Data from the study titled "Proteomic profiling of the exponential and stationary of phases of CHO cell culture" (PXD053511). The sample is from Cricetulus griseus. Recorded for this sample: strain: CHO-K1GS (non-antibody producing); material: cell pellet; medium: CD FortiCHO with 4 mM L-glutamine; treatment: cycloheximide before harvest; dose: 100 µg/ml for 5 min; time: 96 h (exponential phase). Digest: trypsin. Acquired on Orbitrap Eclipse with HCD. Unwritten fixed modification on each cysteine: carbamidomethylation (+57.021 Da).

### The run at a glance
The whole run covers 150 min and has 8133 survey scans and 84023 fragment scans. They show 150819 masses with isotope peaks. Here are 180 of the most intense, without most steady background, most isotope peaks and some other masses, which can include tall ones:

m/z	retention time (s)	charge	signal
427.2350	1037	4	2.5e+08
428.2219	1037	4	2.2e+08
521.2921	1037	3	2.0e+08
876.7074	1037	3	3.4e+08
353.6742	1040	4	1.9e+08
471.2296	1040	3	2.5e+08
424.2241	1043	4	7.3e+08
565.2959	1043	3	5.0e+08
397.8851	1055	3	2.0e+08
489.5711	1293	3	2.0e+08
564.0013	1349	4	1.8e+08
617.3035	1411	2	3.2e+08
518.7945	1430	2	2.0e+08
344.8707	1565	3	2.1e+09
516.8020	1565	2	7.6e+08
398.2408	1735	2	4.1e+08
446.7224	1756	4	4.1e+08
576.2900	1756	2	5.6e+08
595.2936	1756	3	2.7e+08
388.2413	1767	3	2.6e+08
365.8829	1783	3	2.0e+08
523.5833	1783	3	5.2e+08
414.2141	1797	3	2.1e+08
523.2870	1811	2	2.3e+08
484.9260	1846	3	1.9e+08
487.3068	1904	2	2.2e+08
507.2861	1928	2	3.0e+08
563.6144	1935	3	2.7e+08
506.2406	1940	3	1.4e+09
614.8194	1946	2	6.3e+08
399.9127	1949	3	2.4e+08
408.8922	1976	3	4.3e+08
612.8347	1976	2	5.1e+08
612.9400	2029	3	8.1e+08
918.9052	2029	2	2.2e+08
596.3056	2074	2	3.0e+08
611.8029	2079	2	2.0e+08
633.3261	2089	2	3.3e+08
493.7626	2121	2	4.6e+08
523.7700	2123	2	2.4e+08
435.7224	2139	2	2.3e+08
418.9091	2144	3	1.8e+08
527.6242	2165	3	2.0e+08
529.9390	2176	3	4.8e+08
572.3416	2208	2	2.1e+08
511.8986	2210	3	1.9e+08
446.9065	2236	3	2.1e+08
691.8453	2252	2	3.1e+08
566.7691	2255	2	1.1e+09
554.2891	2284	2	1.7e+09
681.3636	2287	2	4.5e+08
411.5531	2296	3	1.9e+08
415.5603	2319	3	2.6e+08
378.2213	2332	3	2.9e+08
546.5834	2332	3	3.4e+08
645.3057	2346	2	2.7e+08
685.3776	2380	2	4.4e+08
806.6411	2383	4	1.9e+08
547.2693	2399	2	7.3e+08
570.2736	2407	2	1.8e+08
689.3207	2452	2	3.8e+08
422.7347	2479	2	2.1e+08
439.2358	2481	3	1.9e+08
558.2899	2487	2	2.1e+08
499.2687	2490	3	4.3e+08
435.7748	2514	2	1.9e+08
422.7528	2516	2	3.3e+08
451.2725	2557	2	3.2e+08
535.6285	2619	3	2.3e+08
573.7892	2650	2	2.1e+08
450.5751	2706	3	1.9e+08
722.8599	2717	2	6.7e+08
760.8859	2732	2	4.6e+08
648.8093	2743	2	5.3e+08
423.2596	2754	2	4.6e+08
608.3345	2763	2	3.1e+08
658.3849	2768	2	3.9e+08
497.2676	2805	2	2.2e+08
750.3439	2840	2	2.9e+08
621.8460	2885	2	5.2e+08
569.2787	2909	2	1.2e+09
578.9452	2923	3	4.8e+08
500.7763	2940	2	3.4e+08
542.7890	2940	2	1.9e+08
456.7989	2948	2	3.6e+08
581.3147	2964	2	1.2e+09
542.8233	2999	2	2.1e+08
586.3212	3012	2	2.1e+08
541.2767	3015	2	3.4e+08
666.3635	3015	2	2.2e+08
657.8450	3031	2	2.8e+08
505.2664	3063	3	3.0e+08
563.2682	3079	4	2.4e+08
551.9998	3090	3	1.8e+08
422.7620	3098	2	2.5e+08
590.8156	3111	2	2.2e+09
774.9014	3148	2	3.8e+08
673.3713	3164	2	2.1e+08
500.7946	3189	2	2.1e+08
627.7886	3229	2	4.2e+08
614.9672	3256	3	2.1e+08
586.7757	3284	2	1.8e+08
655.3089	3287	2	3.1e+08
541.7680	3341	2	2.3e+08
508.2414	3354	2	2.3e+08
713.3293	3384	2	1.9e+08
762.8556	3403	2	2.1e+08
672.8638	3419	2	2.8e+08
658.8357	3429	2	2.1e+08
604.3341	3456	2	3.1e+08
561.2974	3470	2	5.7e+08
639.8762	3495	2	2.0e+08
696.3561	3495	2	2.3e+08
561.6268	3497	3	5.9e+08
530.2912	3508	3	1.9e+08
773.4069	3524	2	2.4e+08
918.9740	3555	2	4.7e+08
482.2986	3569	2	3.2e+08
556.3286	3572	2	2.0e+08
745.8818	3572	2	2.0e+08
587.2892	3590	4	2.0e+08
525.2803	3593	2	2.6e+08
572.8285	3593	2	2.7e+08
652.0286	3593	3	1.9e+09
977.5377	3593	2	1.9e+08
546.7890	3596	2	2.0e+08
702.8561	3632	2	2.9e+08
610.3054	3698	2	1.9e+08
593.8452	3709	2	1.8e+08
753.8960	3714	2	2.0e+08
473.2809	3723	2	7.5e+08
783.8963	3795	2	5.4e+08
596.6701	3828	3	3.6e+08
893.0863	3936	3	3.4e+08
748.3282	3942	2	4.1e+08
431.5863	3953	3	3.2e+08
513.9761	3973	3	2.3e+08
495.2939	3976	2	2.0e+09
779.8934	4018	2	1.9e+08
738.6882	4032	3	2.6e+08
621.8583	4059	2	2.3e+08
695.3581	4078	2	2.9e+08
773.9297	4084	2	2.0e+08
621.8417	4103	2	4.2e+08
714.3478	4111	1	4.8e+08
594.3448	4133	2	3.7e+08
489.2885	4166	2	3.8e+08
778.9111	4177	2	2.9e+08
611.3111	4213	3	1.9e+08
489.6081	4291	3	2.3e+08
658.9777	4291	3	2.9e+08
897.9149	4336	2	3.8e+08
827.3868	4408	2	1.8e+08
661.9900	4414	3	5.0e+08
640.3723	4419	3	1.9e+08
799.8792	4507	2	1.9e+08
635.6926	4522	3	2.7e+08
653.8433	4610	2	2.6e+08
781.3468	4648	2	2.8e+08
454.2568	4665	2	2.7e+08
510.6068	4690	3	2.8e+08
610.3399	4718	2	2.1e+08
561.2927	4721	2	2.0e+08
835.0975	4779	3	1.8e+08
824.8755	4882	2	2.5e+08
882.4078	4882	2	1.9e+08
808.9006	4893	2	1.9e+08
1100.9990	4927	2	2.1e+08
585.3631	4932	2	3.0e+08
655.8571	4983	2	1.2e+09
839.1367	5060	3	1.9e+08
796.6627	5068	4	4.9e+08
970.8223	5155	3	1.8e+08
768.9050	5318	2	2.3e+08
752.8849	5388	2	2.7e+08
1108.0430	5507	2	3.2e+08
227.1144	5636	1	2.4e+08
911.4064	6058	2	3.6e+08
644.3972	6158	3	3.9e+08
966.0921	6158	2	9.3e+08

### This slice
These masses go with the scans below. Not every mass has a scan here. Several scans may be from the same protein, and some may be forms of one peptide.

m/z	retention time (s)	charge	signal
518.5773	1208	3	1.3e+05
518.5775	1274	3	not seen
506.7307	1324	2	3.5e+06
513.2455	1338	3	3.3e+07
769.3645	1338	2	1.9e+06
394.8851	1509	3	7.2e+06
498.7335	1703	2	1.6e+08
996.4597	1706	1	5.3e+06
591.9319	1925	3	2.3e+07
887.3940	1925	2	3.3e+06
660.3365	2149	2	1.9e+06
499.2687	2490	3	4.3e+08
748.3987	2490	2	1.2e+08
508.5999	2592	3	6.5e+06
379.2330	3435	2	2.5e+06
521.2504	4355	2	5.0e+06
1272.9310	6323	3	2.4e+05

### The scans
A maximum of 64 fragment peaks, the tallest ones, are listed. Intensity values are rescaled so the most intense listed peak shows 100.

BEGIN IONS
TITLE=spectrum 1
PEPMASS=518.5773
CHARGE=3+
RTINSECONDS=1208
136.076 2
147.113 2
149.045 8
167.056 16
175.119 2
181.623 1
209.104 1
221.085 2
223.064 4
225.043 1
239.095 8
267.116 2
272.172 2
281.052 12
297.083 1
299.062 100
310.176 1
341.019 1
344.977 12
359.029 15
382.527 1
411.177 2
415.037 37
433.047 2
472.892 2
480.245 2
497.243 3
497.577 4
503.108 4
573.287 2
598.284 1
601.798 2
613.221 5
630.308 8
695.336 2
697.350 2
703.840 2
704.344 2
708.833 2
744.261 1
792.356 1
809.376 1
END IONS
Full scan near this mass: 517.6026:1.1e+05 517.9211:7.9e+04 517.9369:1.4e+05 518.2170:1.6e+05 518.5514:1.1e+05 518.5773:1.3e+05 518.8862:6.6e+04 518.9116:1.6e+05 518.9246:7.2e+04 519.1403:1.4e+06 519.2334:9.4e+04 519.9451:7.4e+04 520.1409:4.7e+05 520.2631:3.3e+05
Assigned peaks:
* 175.119 = y1 +R
* 573.287 = y11(2+)
* 601.798 = y12(2+) +G
* 630.308 = y13(2+) +G
* 703.840 = y14(2+) +F
* 695.336 = y14-NH3(2+)
* 267.116 = a2
* 497.243 = precursor-CH4SO(3+)
* 497.577 = precursor-CH4SO(3+) iso1
* 704.344 = y14(2+) iso1
Sequence: M(+15.99)FGGPGTSSRPSSNR (0.90)
Another precursor seems to contribute: AHDSSDMNSQGFEK (3+), giving y1 147.113, b2 209.104, y4 480.245, b6 613.221, b7 744.261, y7 809.376

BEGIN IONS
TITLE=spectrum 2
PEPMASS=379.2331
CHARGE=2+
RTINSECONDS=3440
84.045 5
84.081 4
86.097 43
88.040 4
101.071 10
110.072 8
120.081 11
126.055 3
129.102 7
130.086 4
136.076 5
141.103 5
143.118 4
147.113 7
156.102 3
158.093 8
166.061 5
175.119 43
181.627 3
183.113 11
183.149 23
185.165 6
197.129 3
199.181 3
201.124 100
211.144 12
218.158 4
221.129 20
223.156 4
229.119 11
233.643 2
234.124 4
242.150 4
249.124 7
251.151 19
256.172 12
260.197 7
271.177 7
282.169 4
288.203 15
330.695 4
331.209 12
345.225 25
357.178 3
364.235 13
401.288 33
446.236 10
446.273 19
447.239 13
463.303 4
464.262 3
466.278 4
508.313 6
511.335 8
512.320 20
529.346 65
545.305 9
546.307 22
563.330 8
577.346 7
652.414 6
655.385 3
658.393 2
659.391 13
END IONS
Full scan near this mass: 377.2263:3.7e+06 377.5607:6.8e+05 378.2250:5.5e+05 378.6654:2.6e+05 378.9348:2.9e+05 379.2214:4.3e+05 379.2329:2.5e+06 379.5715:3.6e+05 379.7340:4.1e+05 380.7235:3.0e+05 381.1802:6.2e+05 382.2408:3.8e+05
Assigned peaks:
* 175.119 = y1 +R
* 288.203 = y2 +L
* 345.225 = y3 +G
* 529.346 = y5 +AI
* 229.119 = b2 +DL
* 158.093 = y1-NH3
* 271.177 = y2-NH3
* 512.320 = y5-NH3
* 88.040 = a1
* 201.124 = a2
* 242.150 = internal AIG
* 86.097 = L/I immonium
Sequence: DLAIGLR (0.75) or something unlisted (0.25)

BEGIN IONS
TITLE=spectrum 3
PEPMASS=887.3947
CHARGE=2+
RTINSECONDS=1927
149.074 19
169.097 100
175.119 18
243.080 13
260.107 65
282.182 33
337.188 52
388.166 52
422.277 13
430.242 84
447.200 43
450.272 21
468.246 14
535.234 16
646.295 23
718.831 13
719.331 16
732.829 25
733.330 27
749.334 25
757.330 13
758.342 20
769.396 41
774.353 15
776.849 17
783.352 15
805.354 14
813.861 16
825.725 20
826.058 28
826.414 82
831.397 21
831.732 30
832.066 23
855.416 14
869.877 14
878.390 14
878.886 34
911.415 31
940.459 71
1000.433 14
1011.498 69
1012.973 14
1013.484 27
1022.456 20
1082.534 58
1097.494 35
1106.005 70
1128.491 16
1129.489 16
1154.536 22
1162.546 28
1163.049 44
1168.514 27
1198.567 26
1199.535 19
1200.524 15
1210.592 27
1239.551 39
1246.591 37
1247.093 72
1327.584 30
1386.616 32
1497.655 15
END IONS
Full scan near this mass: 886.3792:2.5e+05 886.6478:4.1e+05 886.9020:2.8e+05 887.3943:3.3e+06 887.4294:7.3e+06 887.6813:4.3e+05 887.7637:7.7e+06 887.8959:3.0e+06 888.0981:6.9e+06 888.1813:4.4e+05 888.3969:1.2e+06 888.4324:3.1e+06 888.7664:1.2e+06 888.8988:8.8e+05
Assigned peaks:
* 447.200 = y4
* 646.295 = y6 +AQ
* 774.353 = y7 +Q
* 911.415 = y8 +H
* 1168.514 = y10 +EQ
* 1239.551 = y11 +A
* 1386.616 = y12 +F
* 260.107 = b2 +MQ
* 388.166 = b3 +Q
* 535.234 = b4 +F
* 1000.433 = b8
* 1128.491 = b9 +Q
* 1199.535 = b10 +A
* 1327.584 = b11 +Q
* 732.829 = b12(2+) +H
* 757.330 = y7-NH3
* 1497.655 = y13-NH3
* 749.334 = y13-NH3(2+)
* 243.080 = b2-NH3
* 878.390 = precursor-H2O(2+)
* 878.886 = precursor-NH3(2+)
* 733.330 = b12(2+) iso1
* 1129.489 = b9 iso1
Sequence: MQQFAEQHQAQHSGF (0.99)

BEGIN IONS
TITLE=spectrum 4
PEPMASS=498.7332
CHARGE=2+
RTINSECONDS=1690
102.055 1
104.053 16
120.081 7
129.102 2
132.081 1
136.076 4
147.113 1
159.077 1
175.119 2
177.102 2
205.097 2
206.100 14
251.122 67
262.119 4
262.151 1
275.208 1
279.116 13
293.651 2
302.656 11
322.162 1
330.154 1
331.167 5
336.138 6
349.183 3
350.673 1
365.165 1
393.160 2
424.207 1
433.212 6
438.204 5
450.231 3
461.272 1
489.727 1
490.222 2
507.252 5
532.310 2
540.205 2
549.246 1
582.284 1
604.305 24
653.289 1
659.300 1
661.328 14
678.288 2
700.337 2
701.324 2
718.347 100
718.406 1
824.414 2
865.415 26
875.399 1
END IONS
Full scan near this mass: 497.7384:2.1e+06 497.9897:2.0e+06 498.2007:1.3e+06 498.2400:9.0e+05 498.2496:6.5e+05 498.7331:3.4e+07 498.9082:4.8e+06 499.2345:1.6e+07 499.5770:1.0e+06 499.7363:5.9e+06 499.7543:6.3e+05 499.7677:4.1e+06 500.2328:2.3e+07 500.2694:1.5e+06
Assigned peaks:
* 175.119 = y1 +R
* 262.151 = y2 +S
* 349.183 = y3 +S
* 450.231 = y4 +T
* 507.252 = y5 +G
* 604.305 = y6 +P
* 302.656 = y6(2+)
* 661.328 = y7 +G
* 331.167 = y7(2+)
* 718.347 = y8 +G
* 865.415 = y9 +F
* 433.212 = y9(2+)
* 279.116 = b2 +MF
* 336.138 = b3 +G
* 393.160 = b4 +G
* 293.651 = y6-H2O(2+)
* 322.162 = y7-H2O(2+)
* 700.337 = y8-H2O
* 701.324 = y8-NH3
* 350.673 = y8-H2O(2+)
* 424.207 = y9-H2O(2+)
* 251.122 = a2
* 365.165 = a4
* 489.727 = precursor-H2O(2+)
* 159.077 = internal GT
* 177.102 = internal FG-CO
* 205.097 = internal FG
* 262.119 = internal FGG
* 104.053 = M immonium
* 120.081 = F immonium
Sequence: MFGGPGTSSR (0.99)

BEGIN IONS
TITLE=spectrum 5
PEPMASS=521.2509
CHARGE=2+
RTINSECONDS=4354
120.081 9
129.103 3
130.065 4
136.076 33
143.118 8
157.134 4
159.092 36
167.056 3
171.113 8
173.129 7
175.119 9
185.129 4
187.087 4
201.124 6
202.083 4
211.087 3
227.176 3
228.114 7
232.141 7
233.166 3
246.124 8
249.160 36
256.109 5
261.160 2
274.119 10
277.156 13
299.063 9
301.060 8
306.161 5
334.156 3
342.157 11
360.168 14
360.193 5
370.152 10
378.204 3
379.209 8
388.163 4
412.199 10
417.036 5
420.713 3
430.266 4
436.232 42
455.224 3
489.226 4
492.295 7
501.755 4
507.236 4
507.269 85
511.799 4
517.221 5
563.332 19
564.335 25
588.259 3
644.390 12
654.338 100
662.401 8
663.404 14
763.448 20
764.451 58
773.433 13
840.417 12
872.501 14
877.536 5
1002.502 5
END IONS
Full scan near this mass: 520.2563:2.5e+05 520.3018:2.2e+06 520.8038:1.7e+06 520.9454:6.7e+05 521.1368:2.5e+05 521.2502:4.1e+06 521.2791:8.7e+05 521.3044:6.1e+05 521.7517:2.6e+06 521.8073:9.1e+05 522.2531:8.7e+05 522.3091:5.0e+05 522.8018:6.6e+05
Assigned peaks:
* 175.119 = y1 +R
* 232.141 = y2 +G
* 379.209 = y3 +F
* 436.232 = y4 +G
* 507.269 = y5 +A
* 654.338 = y6 +F
* 840.417 = y7 +W
* 420.713 = y7(2+)
* 202.083 = b3 +GGS
* 388.163 = b4 +W
* 412.199 = y7-NH3(2+)
* 455.224 = y8-H2O(2+)
* 370.152 = b4-H2O
* 517.221 = b5-H2O
* 588.259 = b6-H2O
* 360.168 = a4
* 246.124 = internal SW-CO
* 256.109 = internal SW-H2O
* 274.119 = internal SW
* 306.161 = internal WF-CO
* 334.156 = internal WF
* 120.081 = F immonium
* 159.092 = W immonium
Sequence: GGSWFAGFGR (0.99)
Another precursor seems to contribute: YLTVAAVFR (2+), giving b2 277.156, b3 378.204, y4 492.295, y5 563.332, y6 662.401, y7 763.448

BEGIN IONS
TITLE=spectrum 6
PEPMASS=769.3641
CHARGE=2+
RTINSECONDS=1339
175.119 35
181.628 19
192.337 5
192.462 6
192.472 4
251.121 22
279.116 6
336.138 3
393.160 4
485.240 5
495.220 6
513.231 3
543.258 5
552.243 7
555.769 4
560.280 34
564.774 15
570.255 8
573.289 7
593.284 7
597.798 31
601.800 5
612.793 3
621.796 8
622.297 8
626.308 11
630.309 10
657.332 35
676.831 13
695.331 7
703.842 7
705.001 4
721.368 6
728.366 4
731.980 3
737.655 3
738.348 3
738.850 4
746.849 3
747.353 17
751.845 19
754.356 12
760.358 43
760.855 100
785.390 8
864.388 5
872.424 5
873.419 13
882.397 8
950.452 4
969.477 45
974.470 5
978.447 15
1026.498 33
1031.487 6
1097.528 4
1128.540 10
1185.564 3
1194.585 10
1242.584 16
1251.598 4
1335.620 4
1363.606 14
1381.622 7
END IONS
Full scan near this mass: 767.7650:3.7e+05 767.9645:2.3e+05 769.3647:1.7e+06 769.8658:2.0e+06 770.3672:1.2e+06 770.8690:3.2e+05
Against scan 1, the neutral mass is about 16.00 Da lighter. Recurring here: that scan's y1, y11(2+), y12(2+), y13(2+) and y14(2+).
Assigned peaks:
* 175.119 = y1 +R
* 560.280 = y5
* 573.289 = y11(2+)
* 601.800 = y12(2+) +G
* 630.309 = y13(2+) +G
* 703.842 = y14(2+) +F
* 279.116 = b2 +MF
* 336.138 = b3 +G
* 393.160 = b4 +G
* 978.447 = b10
* 1363.606 = b14
* 543.258 = y5-NH3
* 873.419 = y8-NH3
* 974.470 = y9-NH3
* 1031.487 = y10-NH3
* 1128.540 = y11-NH3
* 564.774 = y11-NH3(2+)
* 1185.564 = y12-NH3
* 593.284 = y12-NH3(2+)
* 1242.584 = y13-NH3
* 621.796 = y13-NH3(2+)
* 695.331 = y14-NH3(2+)
* 251.121 = a2
* 950.452 = a10
* 1335.620 = a14
* 760.358 = precursor-H2O(2+)
* 760.855 = precursor-NH3(2+)
* 622.297 = y13-NH3(2+) iso1
Sequence: MFGGPGTSSRPSSNR (0.90)

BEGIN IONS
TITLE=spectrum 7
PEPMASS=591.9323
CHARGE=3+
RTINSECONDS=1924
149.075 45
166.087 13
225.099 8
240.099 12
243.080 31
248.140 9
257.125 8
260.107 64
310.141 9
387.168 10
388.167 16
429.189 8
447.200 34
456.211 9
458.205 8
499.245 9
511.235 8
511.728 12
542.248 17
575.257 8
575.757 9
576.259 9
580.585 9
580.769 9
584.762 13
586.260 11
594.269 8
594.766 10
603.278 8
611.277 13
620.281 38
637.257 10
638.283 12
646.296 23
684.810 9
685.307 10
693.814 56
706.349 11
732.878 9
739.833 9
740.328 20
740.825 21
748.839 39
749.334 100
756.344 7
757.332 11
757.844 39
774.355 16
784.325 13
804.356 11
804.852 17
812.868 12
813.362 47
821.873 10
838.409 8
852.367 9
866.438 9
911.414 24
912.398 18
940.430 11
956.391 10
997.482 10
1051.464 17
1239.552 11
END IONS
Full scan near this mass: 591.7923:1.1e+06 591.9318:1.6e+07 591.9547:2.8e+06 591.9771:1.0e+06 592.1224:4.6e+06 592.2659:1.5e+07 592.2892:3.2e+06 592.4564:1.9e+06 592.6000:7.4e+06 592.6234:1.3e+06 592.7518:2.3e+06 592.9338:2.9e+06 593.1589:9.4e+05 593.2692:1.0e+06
The same neutral mass as scan 3, in a different charge state and at about the same time. The peaks in common include scan 3's b2, b3, y4, y6, y7, y8 and y11.
Assigned peaks:
* 166.087 = y1 +F
* 310.141 = y3 +SG
* 447.200 = y4 +H
* 575.257 = y5 +Q
* 646.296 = y6 +A
* 774.355 = y7 +Q
* 911.414 = y8 +H
* 456.211 = y8(2+)
* 584.762 = y10(2+) +EQ
* 1239.552 = y11 +A
* 620.281 = y11(2+)
* 693.814 = y12(2+) +F
* 757.844 = y13(2+) +Q
* 821.873 = y14(2+) +Q
* 260.107 = b2 +MQ
* 388.167 = b3 +Q
* 804.852 = b14(2+)
* 429.189 = y4-H2O
* 756.344 = y7-H2O
* 757.332 = y7-NH3
* 511.235 = y9-H2O(2+)
* 511.728 = y9-NH3(2+)
* 575.757 = y10-H2O(2+)
* 611.277 = y11-H2O(2+)
* 684.810 = y12-H2O(2+)
* 685.307 = y12-NH3(2+)
* 748.839 = y13-H2O(2+)
* 749.334 = y13-NH3(2+)
* 812.868 = y14-H2O(2+)
* 813.362 = y14-NH3(2+)
* 243.080 = b2-NH3
* 586.260 = precursor-NH3(3+)
* 225.099 = internal HS
* 257.125 = internal QQ
* 576.259 = y10-H2O(2+) iso1
Sequence: MQQFAEQHQAQHSGF (0.99)

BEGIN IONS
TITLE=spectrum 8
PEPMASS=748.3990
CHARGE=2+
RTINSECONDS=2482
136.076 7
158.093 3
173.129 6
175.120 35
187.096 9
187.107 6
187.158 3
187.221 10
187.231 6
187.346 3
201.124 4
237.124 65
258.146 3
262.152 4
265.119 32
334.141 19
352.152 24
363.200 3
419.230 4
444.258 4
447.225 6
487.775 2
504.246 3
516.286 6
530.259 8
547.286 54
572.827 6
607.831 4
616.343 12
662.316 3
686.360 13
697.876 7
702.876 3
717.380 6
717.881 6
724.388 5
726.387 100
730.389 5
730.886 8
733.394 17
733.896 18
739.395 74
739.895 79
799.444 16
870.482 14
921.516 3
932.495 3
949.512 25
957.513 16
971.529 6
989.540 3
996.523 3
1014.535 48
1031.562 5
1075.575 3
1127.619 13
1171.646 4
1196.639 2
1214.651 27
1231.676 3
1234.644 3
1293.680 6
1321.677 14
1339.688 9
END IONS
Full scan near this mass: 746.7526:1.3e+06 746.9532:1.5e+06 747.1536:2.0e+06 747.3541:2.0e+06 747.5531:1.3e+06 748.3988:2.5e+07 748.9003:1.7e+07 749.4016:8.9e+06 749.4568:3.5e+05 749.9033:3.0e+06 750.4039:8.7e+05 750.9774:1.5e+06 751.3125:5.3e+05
Assigned peaks:
* 175.120 = y1 +R
* 262.152 = y2 +S
* 363.200 = y3 +T
* 547.286 = y5 +PS
* 444.258 = y8(2+) +ALR
* 487.775 = y9(2+) +S
* 1031.562 = y10 +G
* 516.286 = y10(2+)
* 572.827 = y11(2+) +L
* 1231.676 = y12 +S
* 616.343 = y12(2+)
* 697.876 = y13(2+) +Y
* 265.119 = b2 +TY
* 352.152 = b3 +S
* 949.512 = b9
* 1234.644 = b12 +PST
* 1321.677 = b13 +S
* 158.093 = y1-NH3
* 530.259 = y5-NH3
* 686.360 = y6-NH3
* 799.444 = y7-NH3
* 870.482 = y8-NH3
* 957.513 = y9-NH3
* 1014.535 = y10-NH3
* 1127.619 = y11-NH3
* 1214.651 = y12-NH3
* 607.831 = y12-NH3(2+)
* 334.141 = b3-H2O
* 447.225 = b4-H2O
* 504.246 = b5-H2O
* 662.316 = b7-H2O
* 932.495 = b9-NH3
* 237.124 = a2
* 921.516 = a9
* 1293.680 = a13
* 739.395 = precursor-H2O(2+)
* 173.129 = internal SL-CO
* 201.124 = internal SL
* 258.146 = internal SLG
* 136.076 = Y immonium
* 739.895 = precursor-H2O(2+) iso1
Sequence: TYSLGSALRPSTSR (0.99)

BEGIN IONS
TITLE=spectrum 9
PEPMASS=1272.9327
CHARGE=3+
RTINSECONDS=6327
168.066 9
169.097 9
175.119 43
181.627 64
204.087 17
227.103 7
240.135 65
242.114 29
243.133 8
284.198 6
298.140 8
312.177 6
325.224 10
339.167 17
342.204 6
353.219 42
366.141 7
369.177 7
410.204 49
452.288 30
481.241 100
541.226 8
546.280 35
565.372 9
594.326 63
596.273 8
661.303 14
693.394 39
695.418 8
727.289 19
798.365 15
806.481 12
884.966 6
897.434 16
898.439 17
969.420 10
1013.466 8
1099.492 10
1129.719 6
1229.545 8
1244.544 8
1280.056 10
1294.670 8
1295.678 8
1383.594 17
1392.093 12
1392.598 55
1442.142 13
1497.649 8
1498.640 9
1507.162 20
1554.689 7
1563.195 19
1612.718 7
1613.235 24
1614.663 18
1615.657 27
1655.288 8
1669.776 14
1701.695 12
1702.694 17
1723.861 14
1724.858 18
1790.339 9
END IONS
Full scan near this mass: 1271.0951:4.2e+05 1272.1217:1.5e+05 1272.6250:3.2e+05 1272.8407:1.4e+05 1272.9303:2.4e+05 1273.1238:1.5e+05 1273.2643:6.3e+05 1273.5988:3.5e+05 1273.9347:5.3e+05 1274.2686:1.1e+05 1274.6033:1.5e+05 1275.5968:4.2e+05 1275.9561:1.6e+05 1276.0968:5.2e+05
Assigned peaks:
* 175.119 = y1 +R
* 312.177 = y2 +H
* 546.280 = y4 +SF
* 661.303 = y5 +D
* 798.365 = y6 +H
* 897.434 = y7 +V
* 1099.492 = y9 +SD
* 1614.663 = y13
* 1701.695 = y14 +S
* 1392.093 = y25(2+)
* 242.114 = b2 +(+42.01)-AQ
* 339.167 = b3 +P
* 410.204 = b4 +A
* 481.241 = b5 +A
* 594.326 = b6 +L
* 693.394 = b7 +V
* 806.481 = b8 +L
* 1383.594 = y25-NH3(2+)
* 1497.649 = y27-NH3(2+)
* 169.097 = internal PA
* 227.103 = internal PE
* 240.135 = internal PAA
* 243.133 = internal LE
* 284.198 = internal ALV
* 298.140 = internal PEA
* 342.204 = internal VLE
* 353.219 = internal PAAL
* 369.177 = internal PEAA
* 452.288 = internal PAALV
* 541.226 = internal PEAAGD
* 565.372 = internal PAALVL
* 898.439 = y7 iso1
* 1615.657 = y13 iso1
* 1702.694 = y14 iso1
Sequence: (+42.01)-AQPAALVLEVPEAAGDADLELSPCEESDVHDSFHR (0.99)

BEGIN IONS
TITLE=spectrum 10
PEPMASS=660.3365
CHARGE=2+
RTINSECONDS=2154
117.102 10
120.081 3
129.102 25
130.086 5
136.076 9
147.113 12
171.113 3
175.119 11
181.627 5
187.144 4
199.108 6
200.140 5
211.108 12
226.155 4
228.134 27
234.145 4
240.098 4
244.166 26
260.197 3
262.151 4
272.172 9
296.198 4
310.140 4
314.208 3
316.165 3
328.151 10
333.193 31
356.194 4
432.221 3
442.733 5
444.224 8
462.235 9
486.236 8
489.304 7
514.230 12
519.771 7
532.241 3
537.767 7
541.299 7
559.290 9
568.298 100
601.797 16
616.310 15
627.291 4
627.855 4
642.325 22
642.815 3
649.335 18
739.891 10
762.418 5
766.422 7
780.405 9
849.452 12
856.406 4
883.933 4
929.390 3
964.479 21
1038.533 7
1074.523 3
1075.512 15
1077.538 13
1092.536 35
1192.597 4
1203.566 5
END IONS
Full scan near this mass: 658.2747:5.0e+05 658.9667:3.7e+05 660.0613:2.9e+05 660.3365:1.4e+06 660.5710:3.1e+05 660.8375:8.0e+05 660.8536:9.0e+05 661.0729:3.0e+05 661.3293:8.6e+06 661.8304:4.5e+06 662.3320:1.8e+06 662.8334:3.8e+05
Assigned peaks:
* 147.113 = y1 +K
* 260.197 = y2 +L
* 489.304 = y4 +TQ
* 649.335 = y5 +C
* 762.418 = y6 +I
* 849.452 = y7 +S
* 964.479 = y8 +D
* 1092.536 = y9 +Q
* 228.134 = b2 +VQ
* 356.194 = b3 +Q
* 129.102 = y1-H2O
* 130.086 = y1-NH3
* 316.165 = y5-H2O(2+)
* 1074.523 = y9-H2O
* 1075.512 = y9-NH3
* 537.767 = y9-H2O(2+)
* 1203.566 = y10-NH3
* 601.797 = y10-H2O(2+)
* 211.108 = b2-NH3
* 200.140 = a2
Sequence: VQQDSICTQLK (0.99)

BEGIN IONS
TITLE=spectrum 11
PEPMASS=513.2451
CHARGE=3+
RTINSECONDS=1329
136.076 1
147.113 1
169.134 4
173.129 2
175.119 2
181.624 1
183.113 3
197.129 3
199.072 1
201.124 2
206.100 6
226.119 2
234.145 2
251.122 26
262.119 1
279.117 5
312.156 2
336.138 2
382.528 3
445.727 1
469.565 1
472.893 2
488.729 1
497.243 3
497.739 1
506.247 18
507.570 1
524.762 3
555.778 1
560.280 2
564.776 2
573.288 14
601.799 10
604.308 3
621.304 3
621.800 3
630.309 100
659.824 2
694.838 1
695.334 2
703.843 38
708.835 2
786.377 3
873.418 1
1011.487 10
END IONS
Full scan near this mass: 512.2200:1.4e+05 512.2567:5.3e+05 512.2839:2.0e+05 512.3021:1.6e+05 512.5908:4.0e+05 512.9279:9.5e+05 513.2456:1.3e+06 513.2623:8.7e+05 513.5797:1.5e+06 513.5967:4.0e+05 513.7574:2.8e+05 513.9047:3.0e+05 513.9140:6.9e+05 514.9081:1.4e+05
The same neutral mass as scan 6, in a different charge state and at about the same time. Shared peaks include that scan's b2, b3, y1, y5, y11(2+), y12(2+), y13(2+) and y14(2+).
Assigned peaks:
* 175.119 = y1 +R
* 560.280 = y5
* 445.727 = y8(2+) +SSR
* 524.762 = y10(2+) +GT
* 573.288 = y11(2+) +P
* 601.799 = y12(2+) +G
* 630.309 = y13(2+) +G
* 703.843 = y14(2+) +F
* 469.565 = y14(3+)
* 279.117 = b2 +MF
* 336.138 = b3 +G
* 873.418 = y8-NH3
* 564.776 = y11-NH3(2+)
* 621.304 = y13-H2O(2+)
* 621.800 = y13-NH3(2+)
* 694.838 = y14-H2O(2+)
* 695.334 = y14-NH3(2+)
* 251.122 = a2
* 507.570 = precursor-NH3(3+)
* 262.119 = internal FGG
Sequence: MFGGPGTSSRPSSNR (0.99)

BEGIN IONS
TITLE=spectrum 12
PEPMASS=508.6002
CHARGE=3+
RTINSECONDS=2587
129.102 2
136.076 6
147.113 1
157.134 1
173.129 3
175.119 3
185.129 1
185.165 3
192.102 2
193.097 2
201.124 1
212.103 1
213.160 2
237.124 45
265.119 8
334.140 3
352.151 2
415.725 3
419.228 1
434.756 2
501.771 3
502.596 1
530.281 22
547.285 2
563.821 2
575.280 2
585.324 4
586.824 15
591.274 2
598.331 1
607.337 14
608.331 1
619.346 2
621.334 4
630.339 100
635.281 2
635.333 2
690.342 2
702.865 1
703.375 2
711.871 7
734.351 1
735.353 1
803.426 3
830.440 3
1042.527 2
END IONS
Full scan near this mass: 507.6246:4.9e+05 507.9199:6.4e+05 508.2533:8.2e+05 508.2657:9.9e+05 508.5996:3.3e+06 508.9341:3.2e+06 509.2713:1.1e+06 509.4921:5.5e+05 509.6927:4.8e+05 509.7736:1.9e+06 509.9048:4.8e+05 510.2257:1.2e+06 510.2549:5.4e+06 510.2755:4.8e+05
Assigned peaks:
* 175.119 = y1 +R
* 547.285 = y5
* 501.771 = y9(2+)
* 530.281 = y10(2+) +G
* 586.824 = y11(2+) +L
* 630.339 = y12(2+) +S
* 711.871 = y13(2+) +Y
* 265.119 = b2 +TY
* 352.151 = b3 +S
* 1042.527 = y10-NH3
* 621.334 = y12-H2O(2+)
* 702.865 = y13-H2O(2+)
* 334.140 = b3-H2O
* 237.124 = a2
* 502.596 = precursor-H2O(3+)
* 157.134 = internal AL-CO
* 173.129 = internal SL-CO
* 185.129 = internal AL
* 201.124 = internal SL
* 136.076 = Y immonium
Sequence: TYSLGS(+27.99)ALRPSTSR (0.25) or TYSLGSALRPS(+27.99)TSR (0.25) or TYSLGSALRPSTS(+27.99)R (0.25) or TYSLGSALRPST(+27.99)SR (0.15) or something unlisted (0.10)

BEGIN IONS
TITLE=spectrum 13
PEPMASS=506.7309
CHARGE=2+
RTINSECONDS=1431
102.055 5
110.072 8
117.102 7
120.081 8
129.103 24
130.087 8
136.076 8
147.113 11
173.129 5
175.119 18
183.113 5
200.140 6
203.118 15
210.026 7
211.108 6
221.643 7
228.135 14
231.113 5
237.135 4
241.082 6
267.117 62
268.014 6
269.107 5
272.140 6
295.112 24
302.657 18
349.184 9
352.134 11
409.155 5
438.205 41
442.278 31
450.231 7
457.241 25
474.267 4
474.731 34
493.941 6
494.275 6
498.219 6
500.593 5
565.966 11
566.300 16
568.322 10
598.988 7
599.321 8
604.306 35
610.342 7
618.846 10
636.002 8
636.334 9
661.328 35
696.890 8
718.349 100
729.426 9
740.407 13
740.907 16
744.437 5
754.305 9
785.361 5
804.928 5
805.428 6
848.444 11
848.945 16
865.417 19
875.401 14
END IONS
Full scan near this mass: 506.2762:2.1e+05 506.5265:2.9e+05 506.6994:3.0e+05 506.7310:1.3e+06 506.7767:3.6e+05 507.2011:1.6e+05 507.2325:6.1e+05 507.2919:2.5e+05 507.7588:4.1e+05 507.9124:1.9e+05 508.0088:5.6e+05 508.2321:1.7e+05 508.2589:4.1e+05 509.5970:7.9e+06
Compared with scan 4, this peptide measures about 16.00 Da heavier. Recurring here: scan 4's y1, y3, y4, y6, y6(2+), y7, y8 and y9. Shifted by that mass: scan 4's b2 to 295.112, b3 to 352.134, b4 to 409.155.
Assigned peaks:
* 175.119 = y1 +R
* 349.184 = y3 +SS
* 450.231 = y4 +T
* 604.306 = y6 +PG
* 302.657 = y6(2+)
* 661.328 = y7 +G
* 718.349 = y8 +G
* 865.417 = y9 +F
* 295.112 = b2 +M(+15.99)F
* 352.134 = b3 +G
* 409.155 = b4 +G
* 231.113 = b2-CH4SO
* 267.117 = a2
* 474.731 = precursor-CH4SO(2+)
* 498.219 = precursor-NH3(2+)
* 120.081 = F immonium
Sequence: M(+15.99)FGGPGTSSR (0.99)

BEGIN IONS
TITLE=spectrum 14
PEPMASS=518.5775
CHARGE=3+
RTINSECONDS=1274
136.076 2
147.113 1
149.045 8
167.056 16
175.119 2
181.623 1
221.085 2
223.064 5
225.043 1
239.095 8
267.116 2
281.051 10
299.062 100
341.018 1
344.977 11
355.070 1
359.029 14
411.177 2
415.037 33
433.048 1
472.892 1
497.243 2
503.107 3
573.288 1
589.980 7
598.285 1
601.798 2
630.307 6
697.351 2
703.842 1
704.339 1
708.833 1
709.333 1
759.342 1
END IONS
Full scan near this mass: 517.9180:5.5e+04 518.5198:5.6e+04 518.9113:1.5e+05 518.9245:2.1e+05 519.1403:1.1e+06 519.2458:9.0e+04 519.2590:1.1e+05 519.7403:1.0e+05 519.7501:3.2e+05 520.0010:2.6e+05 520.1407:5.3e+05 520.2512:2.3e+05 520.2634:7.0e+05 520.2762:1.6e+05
Same precursor as scan 1. Recurring here: scan 1's y1, y11(2+), y12(2+), y13(2+) and y14(2+).
Assigned peaks:
* 175.119 = y1 +R
* 573.288 = y11(2+)
* 601.798 = y12(2+) +G
* 630.307 = y13(2+) +G
* 703.842 = y14(2+) +F
* 267.116 = a2
* 497.243 = precursor-CH4SO(3+)
* 704.339 = y14(2+) iso1
Sequence: M(+15.99)FGGPGTSSRPSSNR (0.90)

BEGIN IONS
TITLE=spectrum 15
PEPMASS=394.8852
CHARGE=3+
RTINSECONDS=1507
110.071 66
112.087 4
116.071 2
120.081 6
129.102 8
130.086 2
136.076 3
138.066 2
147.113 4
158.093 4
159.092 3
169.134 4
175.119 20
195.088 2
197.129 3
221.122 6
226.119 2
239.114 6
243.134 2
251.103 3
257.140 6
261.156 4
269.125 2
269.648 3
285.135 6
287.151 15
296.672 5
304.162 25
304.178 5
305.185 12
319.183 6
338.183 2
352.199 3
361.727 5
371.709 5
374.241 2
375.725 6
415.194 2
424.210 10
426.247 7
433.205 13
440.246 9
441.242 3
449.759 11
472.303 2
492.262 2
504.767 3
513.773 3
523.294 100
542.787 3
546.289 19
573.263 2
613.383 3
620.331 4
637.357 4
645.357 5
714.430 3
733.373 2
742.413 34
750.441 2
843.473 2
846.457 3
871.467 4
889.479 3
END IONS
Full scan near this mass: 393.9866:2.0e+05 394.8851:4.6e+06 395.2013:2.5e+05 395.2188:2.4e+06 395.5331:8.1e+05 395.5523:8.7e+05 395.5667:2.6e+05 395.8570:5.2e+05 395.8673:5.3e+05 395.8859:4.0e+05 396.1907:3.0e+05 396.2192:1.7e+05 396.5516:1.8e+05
Assigned peaks:
* 175.119 = y1 +R
* 304.162 = y2 +E
* 433.205 = y3 +E
* 546.289 = y4 +L
* 645.357 = y5 +V
* 742.413 = y6 +P
* 371.709 = y6(2+)
* 449.759 = y7(2+) +R
* 523.294 = y8(2+) +F
* 285.135 = b2 +HF
* 221.122 = b3(2+) +R
* 269.648 = b4(2+) +P
* 637.357 = b5 +V
* 319.183 = b5(2+)
* 750.441 = b6 +L
* 375.725 = b6(2+)
* 440.246 = b7(2+) +E
* 504.767 = b8(2+) +E
* 158.093 = y1-NH3
* 415.194 = y3-H2O
* 424.210 = b3-NH3
* 620.331 = b5-NH3
* 257.140 = a2
* 169.134 = internal PV-CO
* 197.129 = internal PV
* 243.134 = internal LE
* 304.178 = internal FR
* 110.071 = H immonium
* 112.087 = R-NH3 immonium
* 120.081 = F immonium
Sequence: HFRPVLEER (0.99)

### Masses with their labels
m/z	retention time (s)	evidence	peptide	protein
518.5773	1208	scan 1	M(+15.99)FGGPGTSSRPSSNR	Vim
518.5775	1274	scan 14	M(+15.99)FGGPGTSSRPSSNR	Vim
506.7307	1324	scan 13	M(+15.99)FGGPGTSSR	Vim
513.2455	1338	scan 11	MFGGPGTSSRPSSNR	Vim
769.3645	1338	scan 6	MFGGPGTSSRPSSNR	Vim
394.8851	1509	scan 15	HFRPVLEER	Ndufv1
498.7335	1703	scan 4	MFGGPGTSSR	Vim
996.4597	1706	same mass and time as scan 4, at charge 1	MFGGPGTSSR	Vim
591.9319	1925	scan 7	MQQFAEQHQAQHSGF	Ndufv1
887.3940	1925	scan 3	MQQFAEQHQAQHSGF	Ndufv1
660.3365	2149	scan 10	VQQDSICTQLK	Tmc6
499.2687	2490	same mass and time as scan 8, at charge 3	TYSLGSALRPSTSR	Vim
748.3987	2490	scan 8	TYSLGSALRPSTSR	Vim
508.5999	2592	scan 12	TYSLGS(+27.99)ALRPSTSR (site uncertain)	Vim
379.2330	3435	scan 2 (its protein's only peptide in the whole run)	DLAIGLR (uncertain)	WD repeat-containing protein 35 (A0A8C2LLH4), if the peptide is right (rests on one peptide)
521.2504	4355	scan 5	GGSWFAGFGR	Ndufv1
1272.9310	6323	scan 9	(+42.01)-AQPAALVLEVPEAAGDADLELSPCEESDVHDSFHR	Tmc6

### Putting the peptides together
- Scans 1, 4, 6, 8, 11, 12, 13 and 14: 3 peptides of Vimentin (Vim, G3HHR3). These scans cover residues 14-28 and 37-50 of its 466 residues.
- Scans 3, 5, 7 and 15: 3 peptides of NADH dehydrogenase [ubiquinone] flavoprotein 1, mitochondrial (Ndufv1, G3I3Y5). These scans cover residues 258-267 and 441-464 of its 464 residues.
- Scans 9 and 10: 2 peptides of Transmembrane channel-like protein (Tmc6, A0A9J7H213). These scans cover residues 2-36 and 394-404 of its 833 residues.